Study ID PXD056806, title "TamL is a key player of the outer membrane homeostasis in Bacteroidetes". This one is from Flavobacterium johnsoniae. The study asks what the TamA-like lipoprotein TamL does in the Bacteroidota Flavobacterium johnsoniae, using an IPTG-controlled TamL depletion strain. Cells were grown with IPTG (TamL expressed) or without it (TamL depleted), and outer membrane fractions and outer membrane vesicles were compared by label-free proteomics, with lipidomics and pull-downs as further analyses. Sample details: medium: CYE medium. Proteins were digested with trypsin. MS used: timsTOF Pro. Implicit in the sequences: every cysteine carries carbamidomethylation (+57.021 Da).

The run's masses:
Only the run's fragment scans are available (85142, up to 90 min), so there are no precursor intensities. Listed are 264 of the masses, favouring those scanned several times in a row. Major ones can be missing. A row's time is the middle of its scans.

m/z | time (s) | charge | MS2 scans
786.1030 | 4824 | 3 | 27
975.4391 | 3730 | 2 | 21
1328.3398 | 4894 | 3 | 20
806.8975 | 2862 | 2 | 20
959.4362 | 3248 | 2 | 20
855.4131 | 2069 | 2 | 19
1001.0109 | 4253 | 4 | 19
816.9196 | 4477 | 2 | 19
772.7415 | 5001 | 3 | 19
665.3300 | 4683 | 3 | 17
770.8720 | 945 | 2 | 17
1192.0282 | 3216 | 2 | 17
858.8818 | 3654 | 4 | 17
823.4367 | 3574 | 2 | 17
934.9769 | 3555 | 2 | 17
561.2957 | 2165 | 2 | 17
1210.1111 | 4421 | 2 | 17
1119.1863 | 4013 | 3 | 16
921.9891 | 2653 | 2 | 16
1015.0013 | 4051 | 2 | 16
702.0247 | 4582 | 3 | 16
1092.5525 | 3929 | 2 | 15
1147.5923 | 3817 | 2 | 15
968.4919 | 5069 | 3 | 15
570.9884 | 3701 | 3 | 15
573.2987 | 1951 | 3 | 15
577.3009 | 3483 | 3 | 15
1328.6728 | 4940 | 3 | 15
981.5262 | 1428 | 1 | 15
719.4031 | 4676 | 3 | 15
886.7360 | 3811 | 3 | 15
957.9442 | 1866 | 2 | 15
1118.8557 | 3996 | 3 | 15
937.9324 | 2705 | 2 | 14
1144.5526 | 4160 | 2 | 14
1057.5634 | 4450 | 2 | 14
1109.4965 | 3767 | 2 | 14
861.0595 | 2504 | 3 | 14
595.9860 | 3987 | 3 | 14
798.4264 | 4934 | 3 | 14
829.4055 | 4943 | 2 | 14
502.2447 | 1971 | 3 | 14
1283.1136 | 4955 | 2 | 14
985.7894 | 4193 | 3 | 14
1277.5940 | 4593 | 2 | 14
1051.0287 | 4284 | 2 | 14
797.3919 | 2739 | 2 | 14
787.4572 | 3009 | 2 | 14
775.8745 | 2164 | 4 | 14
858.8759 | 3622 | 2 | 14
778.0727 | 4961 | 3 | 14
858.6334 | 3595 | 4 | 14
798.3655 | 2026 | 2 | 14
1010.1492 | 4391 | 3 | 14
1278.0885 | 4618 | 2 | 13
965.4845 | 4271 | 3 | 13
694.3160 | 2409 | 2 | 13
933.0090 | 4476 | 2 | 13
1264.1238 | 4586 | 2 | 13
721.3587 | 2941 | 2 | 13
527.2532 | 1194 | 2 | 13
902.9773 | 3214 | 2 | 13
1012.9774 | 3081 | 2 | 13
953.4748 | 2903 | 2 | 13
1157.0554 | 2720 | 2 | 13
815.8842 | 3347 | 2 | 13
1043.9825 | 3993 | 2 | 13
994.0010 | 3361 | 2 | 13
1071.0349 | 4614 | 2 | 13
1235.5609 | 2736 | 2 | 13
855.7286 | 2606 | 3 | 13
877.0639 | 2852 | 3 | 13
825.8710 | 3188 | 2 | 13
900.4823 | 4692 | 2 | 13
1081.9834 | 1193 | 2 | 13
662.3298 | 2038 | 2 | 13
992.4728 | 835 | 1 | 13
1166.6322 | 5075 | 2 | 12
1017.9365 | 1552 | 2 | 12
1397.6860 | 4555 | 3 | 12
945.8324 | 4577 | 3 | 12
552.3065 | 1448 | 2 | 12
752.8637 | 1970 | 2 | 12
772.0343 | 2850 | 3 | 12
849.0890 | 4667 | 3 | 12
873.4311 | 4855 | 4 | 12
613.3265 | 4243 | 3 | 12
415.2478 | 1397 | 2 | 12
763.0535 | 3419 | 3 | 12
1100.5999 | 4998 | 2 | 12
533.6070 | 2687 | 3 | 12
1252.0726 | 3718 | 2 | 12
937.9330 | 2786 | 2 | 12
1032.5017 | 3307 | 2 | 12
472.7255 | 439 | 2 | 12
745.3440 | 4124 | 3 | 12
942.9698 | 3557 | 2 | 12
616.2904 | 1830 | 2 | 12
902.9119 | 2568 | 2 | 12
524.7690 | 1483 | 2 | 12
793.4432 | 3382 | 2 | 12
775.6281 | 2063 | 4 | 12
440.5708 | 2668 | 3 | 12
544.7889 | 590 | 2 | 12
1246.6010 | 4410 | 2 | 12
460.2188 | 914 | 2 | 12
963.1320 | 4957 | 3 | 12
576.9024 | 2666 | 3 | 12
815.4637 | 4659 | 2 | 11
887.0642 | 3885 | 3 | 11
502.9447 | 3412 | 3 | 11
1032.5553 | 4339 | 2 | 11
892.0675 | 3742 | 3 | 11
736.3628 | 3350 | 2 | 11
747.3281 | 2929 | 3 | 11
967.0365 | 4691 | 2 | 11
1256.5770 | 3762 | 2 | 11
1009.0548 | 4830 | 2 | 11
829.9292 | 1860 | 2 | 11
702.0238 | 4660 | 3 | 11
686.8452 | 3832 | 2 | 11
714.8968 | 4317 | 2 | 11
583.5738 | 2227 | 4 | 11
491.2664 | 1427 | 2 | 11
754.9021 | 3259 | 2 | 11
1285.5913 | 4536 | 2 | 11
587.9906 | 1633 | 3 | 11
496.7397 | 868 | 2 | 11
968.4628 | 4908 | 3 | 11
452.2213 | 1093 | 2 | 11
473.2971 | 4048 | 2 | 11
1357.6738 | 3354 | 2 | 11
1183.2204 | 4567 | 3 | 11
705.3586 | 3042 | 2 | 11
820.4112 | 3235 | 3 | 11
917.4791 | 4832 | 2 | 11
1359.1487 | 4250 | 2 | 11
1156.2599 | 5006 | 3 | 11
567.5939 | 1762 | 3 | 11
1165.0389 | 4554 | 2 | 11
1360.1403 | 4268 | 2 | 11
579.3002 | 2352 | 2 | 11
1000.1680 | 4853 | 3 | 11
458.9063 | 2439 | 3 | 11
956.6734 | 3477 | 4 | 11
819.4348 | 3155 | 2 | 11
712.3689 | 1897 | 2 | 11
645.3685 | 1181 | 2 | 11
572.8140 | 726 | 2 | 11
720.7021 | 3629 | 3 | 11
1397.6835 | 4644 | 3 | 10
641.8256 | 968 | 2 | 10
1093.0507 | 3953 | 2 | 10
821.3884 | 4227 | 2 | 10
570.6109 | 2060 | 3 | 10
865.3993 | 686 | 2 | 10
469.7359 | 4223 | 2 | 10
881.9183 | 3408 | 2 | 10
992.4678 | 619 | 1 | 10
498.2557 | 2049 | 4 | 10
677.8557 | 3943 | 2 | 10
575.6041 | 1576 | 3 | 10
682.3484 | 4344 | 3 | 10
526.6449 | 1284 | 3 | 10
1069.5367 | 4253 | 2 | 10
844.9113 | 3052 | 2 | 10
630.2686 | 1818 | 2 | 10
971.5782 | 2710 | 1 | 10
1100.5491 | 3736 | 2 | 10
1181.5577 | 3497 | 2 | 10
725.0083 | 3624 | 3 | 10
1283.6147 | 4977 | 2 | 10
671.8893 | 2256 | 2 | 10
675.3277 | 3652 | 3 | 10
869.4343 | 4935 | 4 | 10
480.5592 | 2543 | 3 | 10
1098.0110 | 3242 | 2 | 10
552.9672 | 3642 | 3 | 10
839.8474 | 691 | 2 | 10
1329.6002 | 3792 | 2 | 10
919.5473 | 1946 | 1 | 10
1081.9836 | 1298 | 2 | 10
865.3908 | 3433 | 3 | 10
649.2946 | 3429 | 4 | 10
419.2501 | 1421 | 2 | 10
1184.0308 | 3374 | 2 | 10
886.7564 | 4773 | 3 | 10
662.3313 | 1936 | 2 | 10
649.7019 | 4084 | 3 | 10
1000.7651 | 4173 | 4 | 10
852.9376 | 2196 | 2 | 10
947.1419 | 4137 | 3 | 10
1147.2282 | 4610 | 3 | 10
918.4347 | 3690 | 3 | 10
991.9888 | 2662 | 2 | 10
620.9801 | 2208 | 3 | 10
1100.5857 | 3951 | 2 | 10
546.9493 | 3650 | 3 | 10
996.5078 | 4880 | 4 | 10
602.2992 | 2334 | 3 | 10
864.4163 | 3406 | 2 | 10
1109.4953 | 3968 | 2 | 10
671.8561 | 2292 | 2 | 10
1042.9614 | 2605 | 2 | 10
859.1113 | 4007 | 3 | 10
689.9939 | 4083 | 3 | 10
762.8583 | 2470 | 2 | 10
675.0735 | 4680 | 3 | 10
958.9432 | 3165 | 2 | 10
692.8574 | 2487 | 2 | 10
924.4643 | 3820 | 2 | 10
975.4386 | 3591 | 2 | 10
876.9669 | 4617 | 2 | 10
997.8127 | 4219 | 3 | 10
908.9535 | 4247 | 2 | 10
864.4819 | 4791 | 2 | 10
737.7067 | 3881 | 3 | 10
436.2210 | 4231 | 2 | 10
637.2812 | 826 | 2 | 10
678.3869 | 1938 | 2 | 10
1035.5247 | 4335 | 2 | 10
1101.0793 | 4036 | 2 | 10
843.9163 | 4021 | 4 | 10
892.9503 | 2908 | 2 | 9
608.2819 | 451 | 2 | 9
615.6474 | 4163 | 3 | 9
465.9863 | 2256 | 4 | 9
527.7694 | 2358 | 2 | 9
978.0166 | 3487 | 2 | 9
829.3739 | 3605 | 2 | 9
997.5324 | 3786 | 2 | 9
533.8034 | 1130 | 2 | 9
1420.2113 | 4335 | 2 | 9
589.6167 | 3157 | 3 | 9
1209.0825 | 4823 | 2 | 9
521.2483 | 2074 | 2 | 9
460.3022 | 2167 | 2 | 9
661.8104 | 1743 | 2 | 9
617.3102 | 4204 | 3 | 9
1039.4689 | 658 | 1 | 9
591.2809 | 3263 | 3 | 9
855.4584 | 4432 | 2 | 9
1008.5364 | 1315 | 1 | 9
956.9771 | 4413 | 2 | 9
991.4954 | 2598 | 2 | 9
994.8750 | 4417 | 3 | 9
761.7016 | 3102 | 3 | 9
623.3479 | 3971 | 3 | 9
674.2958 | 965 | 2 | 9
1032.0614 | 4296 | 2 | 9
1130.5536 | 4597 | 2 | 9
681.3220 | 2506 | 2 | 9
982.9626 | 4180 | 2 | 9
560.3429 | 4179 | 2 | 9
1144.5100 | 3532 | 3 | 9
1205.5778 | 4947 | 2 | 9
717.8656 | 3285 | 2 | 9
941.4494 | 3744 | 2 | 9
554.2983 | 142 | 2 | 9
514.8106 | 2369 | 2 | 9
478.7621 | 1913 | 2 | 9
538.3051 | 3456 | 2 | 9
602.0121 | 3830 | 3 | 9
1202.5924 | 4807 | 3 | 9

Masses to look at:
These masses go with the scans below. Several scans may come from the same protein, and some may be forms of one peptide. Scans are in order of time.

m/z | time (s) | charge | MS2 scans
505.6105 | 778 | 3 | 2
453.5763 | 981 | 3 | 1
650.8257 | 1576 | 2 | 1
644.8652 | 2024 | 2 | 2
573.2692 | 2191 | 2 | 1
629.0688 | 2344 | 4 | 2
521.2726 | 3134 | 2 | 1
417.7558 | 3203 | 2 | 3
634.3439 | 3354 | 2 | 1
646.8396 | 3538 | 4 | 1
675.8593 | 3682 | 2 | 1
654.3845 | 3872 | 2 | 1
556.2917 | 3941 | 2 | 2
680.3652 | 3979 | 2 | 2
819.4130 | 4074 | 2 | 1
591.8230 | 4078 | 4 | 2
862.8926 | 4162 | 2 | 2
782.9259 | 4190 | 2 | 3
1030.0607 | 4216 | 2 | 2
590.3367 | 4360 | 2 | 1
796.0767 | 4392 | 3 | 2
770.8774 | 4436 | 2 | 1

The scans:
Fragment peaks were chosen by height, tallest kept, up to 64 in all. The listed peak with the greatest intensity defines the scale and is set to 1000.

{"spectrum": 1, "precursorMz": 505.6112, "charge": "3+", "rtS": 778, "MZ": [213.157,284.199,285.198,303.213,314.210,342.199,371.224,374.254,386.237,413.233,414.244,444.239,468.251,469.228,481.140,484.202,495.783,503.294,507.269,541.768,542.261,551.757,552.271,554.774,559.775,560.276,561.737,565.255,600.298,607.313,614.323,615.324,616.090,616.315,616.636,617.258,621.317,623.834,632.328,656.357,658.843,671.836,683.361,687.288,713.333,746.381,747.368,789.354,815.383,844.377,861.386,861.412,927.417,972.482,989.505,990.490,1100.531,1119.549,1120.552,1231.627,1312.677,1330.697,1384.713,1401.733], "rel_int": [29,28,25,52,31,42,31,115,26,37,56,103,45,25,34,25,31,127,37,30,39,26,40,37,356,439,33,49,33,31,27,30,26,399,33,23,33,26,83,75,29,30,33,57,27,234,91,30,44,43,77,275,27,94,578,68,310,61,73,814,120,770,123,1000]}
Proposed peptide: IAVIEKDNEEAKR
Confidence: secure, 99%
Protein: Elongation factor Ts (tsf, A5FJI4)
Fragment annotation:
y2+: 303.21
y3+: 374.25
y4+: 503.29
y5+: 632.33
y6+: 746.38
y7+: 861.41
y8+: 989.51
y9++: 559.78
y10+: 1231.63
y10++: 616.32
y11+: 1330.70
y11+++: 444.24
y12+: 1401.73
b3+: 284.20
y5-H2O+: 614.32
y7-NH3+: 844.38
y8-NH3+: 972.48
y9-H2O+: 1100.53
y10-H2O++: 607.31
y11-H2O+: 1312.68
y12-NH3+: 1384.71
y9++ isotope: 560.28

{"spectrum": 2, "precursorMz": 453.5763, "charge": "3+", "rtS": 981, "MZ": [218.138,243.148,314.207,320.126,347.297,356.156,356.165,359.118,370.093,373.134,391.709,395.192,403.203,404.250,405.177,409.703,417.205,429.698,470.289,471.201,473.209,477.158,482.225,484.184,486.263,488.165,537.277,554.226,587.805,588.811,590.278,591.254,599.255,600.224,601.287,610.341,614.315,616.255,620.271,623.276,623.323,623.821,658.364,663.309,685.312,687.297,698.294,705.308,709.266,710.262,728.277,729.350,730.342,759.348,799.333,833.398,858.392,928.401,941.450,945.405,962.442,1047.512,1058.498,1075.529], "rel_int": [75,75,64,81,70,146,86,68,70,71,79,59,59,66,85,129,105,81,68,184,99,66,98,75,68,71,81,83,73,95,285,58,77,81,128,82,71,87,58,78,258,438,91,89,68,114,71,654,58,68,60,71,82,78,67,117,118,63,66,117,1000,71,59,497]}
Relative to scan 1, the neutral mass is about 156.10 Da lighter. Shifted by that mass: that scan's y6+ to 590.28 (y5+ here), y7+ to 705.31 (y6+ here), y8+ to 833.40 (y7+ here), y10+ to 1075.53 (y9+ here).
Proposed peptide: IAVIEKDNEEAK
Confidence: secure, 99%
Protein: Elongation factor Ts (tsf, A5FJI4)
Fragment annotation:
y5+: 590.28
y6+: 705.31
y7+: 833.40
y7++: 417.21
y8+: 962.44
y9+: 1075.53
y10++: 587.81
y11++: 623.32
y6-H2O+: 687.30
y8-NH3+: 945.41
y8-NH3++: 473.21
y9-NH3+: 1058.50
y11-H2O++: 614.32
DNE internal: 359.12
NEE internal: 373.13
DNEE internal: 488.17

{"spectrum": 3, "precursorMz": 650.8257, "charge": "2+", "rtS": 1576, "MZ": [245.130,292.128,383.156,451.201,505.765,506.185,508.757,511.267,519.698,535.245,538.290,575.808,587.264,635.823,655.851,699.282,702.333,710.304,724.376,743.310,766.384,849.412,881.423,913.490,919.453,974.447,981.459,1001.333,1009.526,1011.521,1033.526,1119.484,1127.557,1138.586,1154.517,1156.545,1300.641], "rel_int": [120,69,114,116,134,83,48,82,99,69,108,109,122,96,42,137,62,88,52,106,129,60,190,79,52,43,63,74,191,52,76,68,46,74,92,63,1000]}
Proposed peptide: YQKDVEDLYK
Confidence: secure, 99%
Protein: Murein L,D-transpeptidase YcbB/YkuD (SAMN05444388_101617, A0A1M5GY55)
Fragment annotation:
y4+: 538.29
y6+: 766.38
y7+: 881.42
y8+: 1009.53
b2+: 292.13
b4+: 535.25
b9+: 1154.52
b8-NH3+: 974.45
precursor+: 1300.64

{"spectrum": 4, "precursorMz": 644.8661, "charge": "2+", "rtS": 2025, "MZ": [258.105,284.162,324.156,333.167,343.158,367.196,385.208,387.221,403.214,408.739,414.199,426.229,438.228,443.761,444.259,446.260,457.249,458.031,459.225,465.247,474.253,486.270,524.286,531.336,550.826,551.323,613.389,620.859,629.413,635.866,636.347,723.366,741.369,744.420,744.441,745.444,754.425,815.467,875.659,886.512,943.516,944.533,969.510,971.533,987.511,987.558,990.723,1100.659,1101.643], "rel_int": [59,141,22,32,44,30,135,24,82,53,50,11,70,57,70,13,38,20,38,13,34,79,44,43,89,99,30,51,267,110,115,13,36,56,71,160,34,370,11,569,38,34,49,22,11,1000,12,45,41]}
Proposed peptide: STITAADVNKLR
Confidence: secure, 99%
Protein: Elongation factor Ts (tsf, A5FJI4)
Fragment annotation:
y5+: 629.41
y6+: 744.44
y7+: 815.47
y8+: 886.51
y8++: 443.76
y9+: 987.56
y10+: 1100.66
y10++: 550.83
b4+: 403.21
b5+: 474.25
b3-H2O+: 284.16
b4-H2O+: 385.21
b8-H2O+: 741.37
a5+: 446.26
precursor-H2O++: 635.87
precursor-NH3++: 636.35
TITA internal: 387.22
y10++ isotope: 551.32

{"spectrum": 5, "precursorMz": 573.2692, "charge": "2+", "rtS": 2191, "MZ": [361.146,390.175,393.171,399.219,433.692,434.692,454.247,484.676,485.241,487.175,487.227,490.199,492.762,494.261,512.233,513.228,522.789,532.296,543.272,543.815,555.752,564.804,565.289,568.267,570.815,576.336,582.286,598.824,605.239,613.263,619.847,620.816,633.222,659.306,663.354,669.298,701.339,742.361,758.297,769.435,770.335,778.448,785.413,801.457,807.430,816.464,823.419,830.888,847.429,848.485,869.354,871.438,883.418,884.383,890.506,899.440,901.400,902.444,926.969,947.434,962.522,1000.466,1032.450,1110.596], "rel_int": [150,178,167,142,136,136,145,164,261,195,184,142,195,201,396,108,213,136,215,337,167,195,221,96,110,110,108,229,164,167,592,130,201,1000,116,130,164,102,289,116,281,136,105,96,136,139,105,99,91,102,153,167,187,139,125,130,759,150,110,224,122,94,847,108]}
Proposed peptide: IMNQFDSYK
Confidence: secure, 98%
Protein: 4-hydroxy-tetrahydrodipicolinate reductase (dapB, A0A1M5KRT2)
Fragment annotation:
y4+: 512.23
y5+: 659.31
y7+: 901.40
y8+: 1032.45
b4+: 487.23
y6-NH3+: 770.34
y7-NH3+: 884.38
NQF internal: 390.18

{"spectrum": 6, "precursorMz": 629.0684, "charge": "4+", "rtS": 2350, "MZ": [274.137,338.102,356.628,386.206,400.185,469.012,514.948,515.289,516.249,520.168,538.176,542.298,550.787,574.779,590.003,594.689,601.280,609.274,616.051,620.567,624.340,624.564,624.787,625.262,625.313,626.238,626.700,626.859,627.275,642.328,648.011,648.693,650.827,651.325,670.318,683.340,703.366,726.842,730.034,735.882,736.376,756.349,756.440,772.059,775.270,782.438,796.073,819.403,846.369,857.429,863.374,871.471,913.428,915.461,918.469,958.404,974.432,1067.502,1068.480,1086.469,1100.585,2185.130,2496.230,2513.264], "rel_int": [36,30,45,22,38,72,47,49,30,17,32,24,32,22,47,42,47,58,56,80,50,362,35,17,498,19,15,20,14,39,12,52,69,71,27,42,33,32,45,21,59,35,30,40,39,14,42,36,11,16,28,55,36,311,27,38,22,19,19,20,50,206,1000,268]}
Proposed peptide: QAEEDAKAELKAEGKPEQIWDK
Confidence: probable, 90%
Protein: Elongation factor Ts (tsf, A5FJI4)
Fragment annotation:
y7+: 915.46
y9+: 1100.59
y9++: 550.79
y11++: 650.83
y15++: 871.47
y19+: 2185.13
y20+++: 772.06
y11-NH3++: 642.33
b6-H2O+: 626.24
b10-H2O+: 1067.50
b10-NH3+: 1068.48
b14-H2O++: 726.84
precursor-H2O++++: 624.56
precursor+: 2513.26
DAKA internal: 386.21
y11++ isotope: 651.33

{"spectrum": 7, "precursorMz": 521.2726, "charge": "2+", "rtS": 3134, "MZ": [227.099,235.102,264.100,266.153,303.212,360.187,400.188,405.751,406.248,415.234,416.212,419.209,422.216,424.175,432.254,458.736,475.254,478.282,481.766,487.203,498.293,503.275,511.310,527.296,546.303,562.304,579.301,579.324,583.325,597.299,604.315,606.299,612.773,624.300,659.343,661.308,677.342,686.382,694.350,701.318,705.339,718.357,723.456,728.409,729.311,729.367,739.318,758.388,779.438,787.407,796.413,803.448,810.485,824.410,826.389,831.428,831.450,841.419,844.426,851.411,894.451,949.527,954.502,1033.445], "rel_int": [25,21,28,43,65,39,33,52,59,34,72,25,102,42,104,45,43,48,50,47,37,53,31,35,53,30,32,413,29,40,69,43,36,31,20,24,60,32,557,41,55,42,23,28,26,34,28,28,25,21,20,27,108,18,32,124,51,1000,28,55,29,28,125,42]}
Proposed peptide: SLFDFEKR
Confidence: secure, 99%
Protein: Murein L,D-transpeptidase YcbB/YkuD (SAMN05444388_101617, A0A1M5GY55)
Fragment annotation:
y2+: 303.21
y3+: 432.25
y4+: 579.32
y5+: 694.35
y6+: 841.42
y7+: 954.50

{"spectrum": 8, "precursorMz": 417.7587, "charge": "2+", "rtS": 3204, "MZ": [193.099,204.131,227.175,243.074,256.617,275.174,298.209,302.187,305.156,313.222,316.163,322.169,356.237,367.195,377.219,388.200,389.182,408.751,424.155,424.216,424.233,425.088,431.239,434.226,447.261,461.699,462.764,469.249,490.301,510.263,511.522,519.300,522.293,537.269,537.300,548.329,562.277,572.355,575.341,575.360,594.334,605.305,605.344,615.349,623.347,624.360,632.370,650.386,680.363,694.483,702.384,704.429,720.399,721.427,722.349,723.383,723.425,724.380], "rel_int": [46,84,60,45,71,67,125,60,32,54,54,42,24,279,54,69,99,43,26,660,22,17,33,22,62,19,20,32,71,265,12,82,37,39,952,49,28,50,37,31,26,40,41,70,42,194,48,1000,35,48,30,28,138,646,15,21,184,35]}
Proposed peptide: IALLGYGK
Confidence: secure, 99%
Protein: 4-hydroxy-tetrahydrodipicolinate reductase (dapB, A0A1M5KRT2)
Fragment annotation:
y2+: 204.13
y3+: 367.20
y4+: 424.22
y5+: 537.30
y6+: 650.39
y7+: 721.43
b3+: 298.21
precursor-H2O++: 408.75
LL internal: 227.18

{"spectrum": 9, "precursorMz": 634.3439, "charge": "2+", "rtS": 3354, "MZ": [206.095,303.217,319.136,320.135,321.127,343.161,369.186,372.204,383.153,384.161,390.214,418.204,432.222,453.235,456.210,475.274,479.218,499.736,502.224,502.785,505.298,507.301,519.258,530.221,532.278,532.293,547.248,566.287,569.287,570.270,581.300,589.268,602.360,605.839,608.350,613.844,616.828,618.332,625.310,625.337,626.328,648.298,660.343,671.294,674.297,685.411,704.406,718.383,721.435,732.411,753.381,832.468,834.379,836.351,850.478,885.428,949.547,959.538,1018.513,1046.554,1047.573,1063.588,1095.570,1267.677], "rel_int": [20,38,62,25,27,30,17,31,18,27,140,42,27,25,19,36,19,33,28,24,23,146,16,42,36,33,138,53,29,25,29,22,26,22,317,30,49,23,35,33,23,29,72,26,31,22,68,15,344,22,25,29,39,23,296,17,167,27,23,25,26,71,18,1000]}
Proposed peptide: GFNVEITGFKR
Confidence: secure, 99%
Protein: Elongation factor Ts (tsf, A5FJI4)
Fragment annotation:
y2+: 303.22
y4+: 507.30
y5+: 608.35
y6+: 721.44
y7+: 850.48
y8+: 949.55
y8++: 475.27
y9+: 1063.59
y9++: 532.29
y10++: 605.84
b3+: 319.14
b4+: 418.20
b5+: 547.25
b6+: 660.34
y6-NH3+: 704.41
y7-H2O+: 832.47
y9-NH3+: 1046.55
b5-NH3+: 530.22
a4+: 390.21
a5+: 519.26
precursor-H2O++: 625.34
precursor+: 1267.68
NVE internal: 343.16

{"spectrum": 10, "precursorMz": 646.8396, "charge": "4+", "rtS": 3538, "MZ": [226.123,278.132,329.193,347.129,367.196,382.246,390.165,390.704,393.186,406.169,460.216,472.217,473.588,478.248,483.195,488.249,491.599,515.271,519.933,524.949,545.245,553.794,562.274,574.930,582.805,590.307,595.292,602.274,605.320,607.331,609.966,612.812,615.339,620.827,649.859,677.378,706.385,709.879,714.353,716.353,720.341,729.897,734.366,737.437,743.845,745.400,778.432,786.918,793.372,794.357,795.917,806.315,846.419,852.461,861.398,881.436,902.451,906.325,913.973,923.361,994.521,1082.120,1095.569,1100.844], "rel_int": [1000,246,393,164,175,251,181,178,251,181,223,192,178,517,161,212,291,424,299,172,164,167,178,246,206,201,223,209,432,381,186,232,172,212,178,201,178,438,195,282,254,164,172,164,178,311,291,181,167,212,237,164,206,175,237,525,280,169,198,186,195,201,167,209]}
Proposed peptide: NKPVIFIHGGPSGNATLFEGTTAQK
Confidence: probable, 90%
Protein: Peptidase family S33 (Fjoh_0592, A5FMD7)
Fragment annotation:
y6+: 605.32
y7+: 734.37
y8+: 881.44
y9+: 994.52
y10+: 1095.57
b14++: 709.88
b14+++: 473.59
b15++: 745.40
b16++: 795.92
b17++: 852.46
y7-H2O+: 716.35
b2-NH3+: 226.12
b12-H2O++: 615.34
b16-H2O++: 786.92

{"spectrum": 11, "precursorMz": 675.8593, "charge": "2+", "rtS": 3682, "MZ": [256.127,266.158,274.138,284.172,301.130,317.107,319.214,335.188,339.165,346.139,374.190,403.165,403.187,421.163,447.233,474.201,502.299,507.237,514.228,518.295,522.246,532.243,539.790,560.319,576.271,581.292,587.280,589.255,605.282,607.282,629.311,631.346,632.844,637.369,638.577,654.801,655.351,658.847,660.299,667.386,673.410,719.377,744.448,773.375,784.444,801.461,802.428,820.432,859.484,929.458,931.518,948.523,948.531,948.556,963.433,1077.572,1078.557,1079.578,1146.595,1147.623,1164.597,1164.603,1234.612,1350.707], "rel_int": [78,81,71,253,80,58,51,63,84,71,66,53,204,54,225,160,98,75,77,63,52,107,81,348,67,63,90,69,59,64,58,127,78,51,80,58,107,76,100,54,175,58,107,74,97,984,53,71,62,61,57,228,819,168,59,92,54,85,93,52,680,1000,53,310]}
Proposed peptide: SVSEFGALLYHK
Confidence: secure, 99%
Protein: Murein L,D-transpeptidase YcbB/YkuD (SAMN05444388_101617, A0A1M5GY55)
Fragment annotation:
y2+: 284.17
y3+: 447.23
y4+: 560.32
y5+: 673.41
y6+: 744.45
y7+: 801.46
y8+: 948.53
y9+: 1077.57
y10+: 1164.60
b3+: 274.14
b4+: 403.19
b6+: 607.28
y7-NH3+: 784.44
y8-NH3+: 931.52
y10-H2O+: 1146.60
b3-H2O+: 256.13
b5-H2O+: 532.24
b6-H2O+: 589.26
b7-H2O+: 660.30
b8-H2O+: 773.38
precursor+: 1350.71
YH internal: 301.13

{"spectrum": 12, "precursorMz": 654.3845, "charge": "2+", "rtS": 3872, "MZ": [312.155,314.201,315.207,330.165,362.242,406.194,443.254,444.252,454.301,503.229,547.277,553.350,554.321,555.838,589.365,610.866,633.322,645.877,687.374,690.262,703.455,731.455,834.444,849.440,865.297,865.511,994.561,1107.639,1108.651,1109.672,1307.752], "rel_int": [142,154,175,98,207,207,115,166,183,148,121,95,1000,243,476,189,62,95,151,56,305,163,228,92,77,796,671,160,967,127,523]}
Proposed peptide: SILEYINLSKK
Confidence: secure, 99%
Protein: Uncharacterized protein (Fjoh_4154, A5FCA6)
Fragment annotation:
y3+: 362.24
y5+: 589.37
y7+: 865.51
y8+: 994.56
y9+: 1107.64
y9++: 554.32
y10++: 610.87
b4+: 443.25
precursor-NH3++: 645.88
precursor+: 1307.75
LEY internal: 406.19

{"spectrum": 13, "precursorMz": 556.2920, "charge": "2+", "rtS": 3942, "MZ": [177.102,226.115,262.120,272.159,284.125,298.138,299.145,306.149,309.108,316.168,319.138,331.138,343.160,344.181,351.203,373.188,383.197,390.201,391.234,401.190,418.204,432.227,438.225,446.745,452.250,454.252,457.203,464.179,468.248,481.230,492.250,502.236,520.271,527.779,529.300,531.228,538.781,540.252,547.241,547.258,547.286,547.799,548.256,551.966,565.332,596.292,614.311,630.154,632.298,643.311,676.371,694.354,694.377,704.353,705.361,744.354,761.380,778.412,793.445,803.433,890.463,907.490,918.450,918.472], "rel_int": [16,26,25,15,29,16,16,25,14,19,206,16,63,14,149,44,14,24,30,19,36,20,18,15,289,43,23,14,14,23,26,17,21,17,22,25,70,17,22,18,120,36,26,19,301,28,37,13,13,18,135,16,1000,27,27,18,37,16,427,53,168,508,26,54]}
Relative to scan 9, the neutral mass is about 156.10 Da lighter. Recurring here: scan 9's b3+, b4+ and b5+. Moved by the same mass: scan 9's y4+ to 351.20 (y3+ here), y5+ to 452.25 (y4+ here), y6+ to 565.33 (y5+ here), y7+ to 694.38 (y6+ here), y8+ to 793.45 (y7+ here).
Proposed peptide: GFNVEITGFK
Confidence: secure, 99%
Protein: Elongation factor Ts (tsf, A5FJI4)
Fragment annotation:
y3+: 351.20
y4+: 452.25
y5+: 565.33
y6+: 694.38
y7+: 793.45
y8+: 907.49
y8++: 454.25
y9++: 527.78
b3+: 319.14
b4+: 418.20
b5+: 547.26
b7+: 761.38
y6-H2O+: 676.37
y8-NH3+: 890.46
b6-NH3+: 643.31
b7-NH3+: 744.35
a2+: 177.10
precursor-H2O++: 547.29
FN internal: 262.12
ITG internal: 272.16
NVE internal: 343.16
EIT internal: 344.18

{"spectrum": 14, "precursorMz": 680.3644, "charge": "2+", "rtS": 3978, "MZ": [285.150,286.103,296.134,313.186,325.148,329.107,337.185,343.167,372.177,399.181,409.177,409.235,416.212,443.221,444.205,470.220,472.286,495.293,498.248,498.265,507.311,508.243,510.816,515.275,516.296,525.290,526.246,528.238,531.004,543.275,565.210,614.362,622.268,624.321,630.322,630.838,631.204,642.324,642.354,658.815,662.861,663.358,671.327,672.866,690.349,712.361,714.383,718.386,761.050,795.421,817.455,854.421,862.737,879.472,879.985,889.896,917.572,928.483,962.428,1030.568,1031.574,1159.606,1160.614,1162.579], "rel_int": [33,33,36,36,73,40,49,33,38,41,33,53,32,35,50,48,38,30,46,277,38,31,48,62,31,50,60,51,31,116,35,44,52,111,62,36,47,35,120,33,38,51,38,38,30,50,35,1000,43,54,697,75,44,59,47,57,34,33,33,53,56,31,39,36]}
Proposed peptide: VTENVVPDFAIR
Confidence: secure, 99%
Protein: RNA polymerase, sigma 54 subunit, RpoN/SigL (SAMN05444388_111105, A0A1M5TF68)
Fragment annotation:
y6+: 718.39
y7+: 817.46
y7++: 409.24
y9+: 1030.57
y10+: 1159.61
y11++: 630.84
b4+: 444.21
b5+: 543.28
b6+: 642.35
b8+: 854.42
b5-NH3+: 526.25
a4+: 416.21
NVV internal: 313.19
y9+ isotope: 1031.57
y10+ isotope: 1160.61

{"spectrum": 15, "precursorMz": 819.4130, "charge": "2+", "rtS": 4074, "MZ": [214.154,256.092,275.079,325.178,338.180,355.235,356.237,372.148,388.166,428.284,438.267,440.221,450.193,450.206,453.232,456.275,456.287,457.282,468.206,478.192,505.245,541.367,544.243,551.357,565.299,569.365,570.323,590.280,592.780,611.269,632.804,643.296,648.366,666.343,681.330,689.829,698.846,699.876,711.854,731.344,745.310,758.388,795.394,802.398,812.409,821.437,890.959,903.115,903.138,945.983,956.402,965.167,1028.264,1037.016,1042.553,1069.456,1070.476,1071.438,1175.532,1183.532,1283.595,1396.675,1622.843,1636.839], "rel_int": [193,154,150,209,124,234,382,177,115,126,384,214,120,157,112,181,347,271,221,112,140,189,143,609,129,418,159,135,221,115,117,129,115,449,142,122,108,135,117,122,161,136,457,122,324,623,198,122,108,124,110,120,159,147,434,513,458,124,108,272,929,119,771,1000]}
Proposed peptide: GAIITLNCETDFVGK
Confidence: secure, 99%
Protein: Elongation factor Ts (tsf, A5FJI4)
Fragment annotation:
y5+: 565.30
y6+: 666.34
y7+: 795.39
y9+: 1069.46
y11+: 1283.60
y12+: 1396.68
y12++: 698.85
b4+: 355.24
b5+: 456.29
b6+: 569.37
y12-H2O++: 689.83
b5-H2O+: 438.27
b6-H2O+: 551.36
a3+: 214.15
a5+: 428.28
LNC internal: 388.17

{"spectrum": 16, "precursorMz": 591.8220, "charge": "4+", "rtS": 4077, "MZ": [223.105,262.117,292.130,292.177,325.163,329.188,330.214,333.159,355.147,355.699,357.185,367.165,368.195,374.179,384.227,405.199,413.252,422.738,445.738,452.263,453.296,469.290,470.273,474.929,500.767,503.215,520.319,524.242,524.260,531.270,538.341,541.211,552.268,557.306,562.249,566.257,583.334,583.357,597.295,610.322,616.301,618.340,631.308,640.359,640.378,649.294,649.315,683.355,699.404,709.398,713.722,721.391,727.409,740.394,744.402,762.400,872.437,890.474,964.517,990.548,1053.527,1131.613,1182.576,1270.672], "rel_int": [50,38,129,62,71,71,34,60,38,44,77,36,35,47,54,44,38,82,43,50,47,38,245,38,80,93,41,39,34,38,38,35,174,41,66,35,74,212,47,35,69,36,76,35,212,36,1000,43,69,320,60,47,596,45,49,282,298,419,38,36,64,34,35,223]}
Proposed peptide: IVDGELELTLN(+0.98)GRNAPSLHVSK at M+1
Confidence: outside chance, 30%
Not ruled out: IVDGELELTLNGRNAPSLHVSK at M+2 - outside chance, 10%
Protein: RNA polymerase, sigma 54 subunit, RpoN/SigL (SAMN05444388_111105, A0A1M5TF68), if the peptide is right
Fragment annotation for the leading candidate:
y4+: 470.27
y5+: 583.36
y5++: 292.18
y7++: 384.23
y11++: 583.33
y4-H2O+: 452.26

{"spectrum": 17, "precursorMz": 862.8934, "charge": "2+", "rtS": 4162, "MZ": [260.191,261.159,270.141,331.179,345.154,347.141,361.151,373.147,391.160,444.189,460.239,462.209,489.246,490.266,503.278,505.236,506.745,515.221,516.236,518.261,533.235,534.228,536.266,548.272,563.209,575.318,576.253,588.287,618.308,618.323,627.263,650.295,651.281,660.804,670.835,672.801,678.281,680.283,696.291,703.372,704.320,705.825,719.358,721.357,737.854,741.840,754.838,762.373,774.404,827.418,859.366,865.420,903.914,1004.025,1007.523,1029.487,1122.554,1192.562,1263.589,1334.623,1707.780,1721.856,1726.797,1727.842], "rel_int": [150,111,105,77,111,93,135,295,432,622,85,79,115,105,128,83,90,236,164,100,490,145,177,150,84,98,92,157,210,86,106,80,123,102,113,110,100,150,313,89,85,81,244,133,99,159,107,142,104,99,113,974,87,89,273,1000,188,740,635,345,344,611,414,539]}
Proposed peptide: ENFAAYYFTDENLK
Confidence: probable, 85%
Fragment annotation:
y4+: 503.28
y5+: 618.31
y6+: 719.36
y8+: 1029.49
y9+: 1192.56
y10+: 1263.59
y11+: 1334.62
b3+: 391.16
b5+: 533.24
b6+: 696.29
b7+: 859.37
b3-H2O+: 373.15
b4-H2O+: 444.19
b5-H2O+: 515.22
b6-H2O+: 678.28
a5+: 505.24

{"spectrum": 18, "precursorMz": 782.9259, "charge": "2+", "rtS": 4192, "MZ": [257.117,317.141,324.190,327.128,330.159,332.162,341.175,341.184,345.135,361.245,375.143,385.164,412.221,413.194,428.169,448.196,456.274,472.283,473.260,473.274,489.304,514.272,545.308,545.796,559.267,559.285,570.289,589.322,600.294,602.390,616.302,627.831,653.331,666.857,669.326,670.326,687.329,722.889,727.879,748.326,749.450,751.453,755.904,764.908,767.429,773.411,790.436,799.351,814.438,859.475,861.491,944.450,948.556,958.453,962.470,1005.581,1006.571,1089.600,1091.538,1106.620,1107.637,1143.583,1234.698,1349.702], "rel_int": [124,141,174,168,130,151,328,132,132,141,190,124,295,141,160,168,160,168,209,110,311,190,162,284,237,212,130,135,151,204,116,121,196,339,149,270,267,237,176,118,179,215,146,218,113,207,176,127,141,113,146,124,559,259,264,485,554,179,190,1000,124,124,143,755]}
Proposed peptide: unidentified
A peptide near this m/z would explain some peaks: TIDGATGAQFLQTLK/2 at m/z 782.42, with y3+ 361.25, y4+ 489.30, y5+ 602.39, b8+ 687.33, y8+ 948.56, y10+ 1106.62, y13+ 1349.70

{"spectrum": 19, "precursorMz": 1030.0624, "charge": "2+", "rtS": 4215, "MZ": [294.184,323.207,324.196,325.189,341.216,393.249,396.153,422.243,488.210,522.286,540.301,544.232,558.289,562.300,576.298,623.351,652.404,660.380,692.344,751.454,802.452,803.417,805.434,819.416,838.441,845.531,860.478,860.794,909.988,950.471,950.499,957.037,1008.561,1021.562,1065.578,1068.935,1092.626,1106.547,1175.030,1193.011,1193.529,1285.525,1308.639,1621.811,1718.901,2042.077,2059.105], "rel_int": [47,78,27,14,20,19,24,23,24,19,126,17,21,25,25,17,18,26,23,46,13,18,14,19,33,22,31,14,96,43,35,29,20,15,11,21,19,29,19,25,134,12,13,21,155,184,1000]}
Proposed peptide: QIVPITVEQTFINEN(+0.98)GKK
Confidence: uncertain, 60%
Protein: acetyl-CoA C-acyltransferase (SAMN05444388_102311, A0A1M5IZT2), if the peptide is right
Fragment annotation:
y5+: 576.30
y7+: 803.42
y8+: 950.50
y11+: 1308.64
y14+: 1621.81
y15+: 1718.90
b3+: 341.22
b6+: 652.40
b9+: 1008.56
y5-H2O+: 558.29
y17-H2O++: 957.04
b3-H2O+: 323.21
b3-NH3+: 324.20
precursor-NH3++: 1021.56
precursor+: 2059.11

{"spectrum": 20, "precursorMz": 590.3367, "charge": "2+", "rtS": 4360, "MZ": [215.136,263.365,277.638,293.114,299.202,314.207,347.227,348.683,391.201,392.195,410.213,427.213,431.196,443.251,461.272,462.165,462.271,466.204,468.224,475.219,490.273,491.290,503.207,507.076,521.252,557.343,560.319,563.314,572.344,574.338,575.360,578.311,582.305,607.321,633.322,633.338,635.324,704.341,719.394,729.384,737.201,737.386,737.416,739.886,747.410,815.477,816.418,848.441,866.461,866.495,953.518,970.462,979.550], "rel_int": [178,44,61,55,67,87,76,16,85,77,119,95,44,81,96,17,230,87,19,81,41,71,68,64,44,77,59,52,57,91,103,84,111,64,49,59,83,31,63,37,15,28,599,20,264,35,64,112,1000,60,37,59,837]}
Compared with scan 12, the neutral mass is about 128.10 Da lighter. The peaks in common include that scan's b4+. Moved by the same mass, divided by the ion's charge: scan 12's y5+ to 461.27 (y4+ here), y7+ to 737.42 (y6+ here), y8+ to 866.46 (y7+ here), y9+ to 979.55 (y8+ here), y9++ to 490.27 (y8++ here).
Proposed peptide: SILEYINLSK
Confidence: secure, 99%
Protein: Uncharacterized protein (Fjoh_4154, A5FCA6)
Fragment annotation:
y3+: 347.23
y4+: 461.27
y6+: 737.42
y7+: 866.46
y8+: 979.55
y8++: 490.27
b3+: 314.21
b4+: 443.25
b6+: 719.39
y7-H2O+: 848.44
b7-NH3+: 816.42
EY internal: 293.11

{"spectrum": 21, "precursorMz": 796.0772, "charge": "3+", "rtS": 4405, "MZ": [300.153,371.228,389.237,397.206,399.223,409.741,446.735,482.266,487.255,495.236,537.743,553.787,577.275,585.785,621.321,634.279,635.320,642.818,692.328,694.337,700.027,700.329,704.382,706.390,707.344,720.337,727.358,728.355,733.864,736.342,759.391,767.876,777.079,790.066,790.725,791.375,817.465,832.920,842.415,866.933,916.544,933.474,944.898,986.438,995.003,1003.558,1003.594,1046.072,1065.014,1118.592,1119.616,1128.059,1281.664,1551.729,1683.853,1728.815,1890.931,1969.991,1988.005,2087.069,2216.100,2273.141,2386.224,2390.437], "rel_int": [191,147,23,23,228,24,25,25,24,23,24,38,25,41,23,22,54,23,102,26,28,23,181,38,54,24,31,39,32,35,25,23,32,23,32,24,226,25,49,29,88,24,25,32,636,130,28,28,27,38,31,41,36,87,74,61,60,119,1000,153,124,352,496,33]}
Proposed peptide: IGEVPGTHTVNYDSVIDSIEIK
Confidence: secure, 99%
Protein: 4-hydroxy-tetrahydrodipicolinate reductase (dapB, A0A1M5KRT2)
Fragment annotation:
y3+: 389.24
y6+: 704.38
y7+: 817.47
y8+: 916.54
y9+: 1003.56
y10+: 1118.59
y11+: 1281.66
y15++: 866.93
y17+: 1890.93
y18+: 1988.01
y19+: 2087.07
y20+: 2216.10
y21+: 2273.14
b3+: 300.15
b4+: 399.22
b9++: 446.74
b13++: 692.33
y3-H2O+: 371.23
y18-H2O+: 1969.99
y21-H2O++: 1128.06
b10-H2O++: 487.26
b15-H2O+: 1551.73
b16-H2O++: 832.92
precursor-H2O+++: 790.07

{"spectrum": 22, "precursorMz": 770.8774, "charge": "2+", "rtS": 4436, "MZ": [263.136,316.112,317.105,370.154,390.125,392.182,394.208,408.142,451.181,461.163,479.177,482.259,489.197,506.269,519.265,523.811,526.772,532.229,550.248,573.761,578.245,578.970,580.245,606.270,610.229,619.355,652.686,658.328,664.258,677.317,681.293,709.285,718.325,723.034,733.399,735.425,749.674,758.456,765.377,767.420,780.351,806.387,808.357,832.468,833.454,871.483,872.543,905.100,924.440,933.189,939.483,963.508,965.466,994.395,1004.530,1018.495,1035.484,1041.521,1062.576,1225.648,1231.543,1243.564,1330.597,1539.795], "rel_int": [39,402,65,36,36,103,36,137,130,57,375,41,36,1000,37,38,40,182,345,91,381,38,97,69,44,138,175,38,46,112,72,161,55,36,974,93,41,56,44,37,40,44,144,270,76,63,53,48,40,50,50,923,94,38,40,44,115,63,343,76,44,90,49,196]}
Proposed peptide: ADEYVMVNIPSFR
Confidence: secure, 99%
Protein: Murein L,D-transpeptidase YcbB/YkuD (SAMN05444388_101617, A0A1M5GY55)
Fragment annotation:
y4+: 506.27
y5+: 619.36
y6+: 733.40
y7+: 832.47
y8+: 963.51
y8++: 482.26
y9+: 1062.58
y10+: 1225.65
b3+: 316.11
b4+: 479.18
b5+: 578.25
b6+: 709.29
b7+: 808.36
b9+: 1035.48
b4-H2O+: 461.16
a4+: 451.18
a5+: 550.25
a6+: 681.29
EYV internal: 392.18
DEY internal: 408.14

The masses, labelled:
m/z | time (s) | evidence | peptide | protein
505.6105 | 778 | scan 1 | IAVIEKDNEEAKR | tsf
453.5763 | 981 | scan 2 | IAVIEKDNEEAK | tsf
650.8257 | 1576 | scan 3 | YQKDVEDLYK | Murein L,D-transpeptidase YcbB/YkuD (A0A1M5GY55)
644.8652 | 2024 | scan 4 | STITAADVNKLR | tsf
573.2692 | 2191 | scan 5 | IMNQFDSYK | dapB
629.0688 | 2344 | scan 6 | QAEEDAKAELKAEGKPEQIWDK | tsf
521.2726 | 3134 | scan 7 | SLFDFEKR | Murein L,D-transpeptidase YcbB/YkuD (A0A1M5GY55)
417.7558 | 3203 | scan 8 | IALLGYGK | dapB
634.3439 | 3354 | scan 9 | GFNVEITGFKR | tsf
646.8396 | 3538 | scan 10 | NKPVIFIHGGPSGNATLFEGTTAQK | Peptidase family S33 (A5FMD7)
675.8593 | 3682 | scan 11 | SVSEFGALLYHK | Murein L,D-transpeptidase YcbB/YkuD (A0A1M5GY55)
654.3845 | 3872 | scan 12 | SILEYINLSKK | Uncharacterized protein (A5FCA6)
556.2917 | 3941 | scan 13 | GFNVEITGFK | tsf
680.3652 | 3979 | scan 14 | VTENVVPDFAIR | RNA polymerase, sigma 54 subunit, RpoN/SigL (A0A1M5TF68)
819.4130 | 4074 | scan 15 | GAIITLNCETDFVGK | tsf
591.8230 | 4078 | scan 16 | IVDGELELTLN(+0.98)GRNAPSLHVSK at M+1 (only a guess) | RNA polymerase, sigma 54 subunit, RpoN/SigL (A0A1M5TF68), if the peptide is right
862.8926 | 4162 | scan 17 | ENFAAYYFTDENLK | -
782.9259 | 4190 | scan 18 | unassigned | -
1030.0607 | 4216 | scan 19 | QIVPITVEQTFINEN(+0.98)GKK (uncertain) | acetyl-CoA C-acyltransferase (A0A1M5IZT2), if the peptide is right
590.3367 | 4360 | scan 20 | SILEYINLSK | Uncharacterized protein (A5FCA6)
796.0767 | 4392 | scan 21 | IGEVPGTHTVNYDSVIDSIEIK | dapB
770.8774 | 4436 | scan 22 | ADEYVMVNIPSFR | Murein L,D-transpeptidase YcbB/YkuD (A0A1M5GY55)

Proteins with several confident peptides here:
- Scans 1, 2, 4, 6, 9, 13 and 15: 7 peptides of Elongation factor Ts (tsf, A5FJI4). These scans cover residues 2-13, 73-87, 208-220, 244-265 and 306-316 of its 320 residues.
- Scans 3, 7, 11 and 22: 4 peptides of Murein L,D-transpeptidase YcbB/YkuD (SAMN05444388_101617, A0A1M5GY55). These scans cover residues 69-78, 91-102, 323-335 and 441-448 of its 539 residues.
- Scans 5, 8 and 21: 3 peptides of 4-hydroxy-tetrahydrodipicolinate reductase (dapB, A0A1M5KRT2). These scans cover residues 3-10, 116-124 and 176-197 of its 233 residues.
- Scans 12 and 20: 2 peptides of Uncharacterized protein (Fjoh_4154, A5FCA6). These scans cover residues 271-281 of its 453 residues.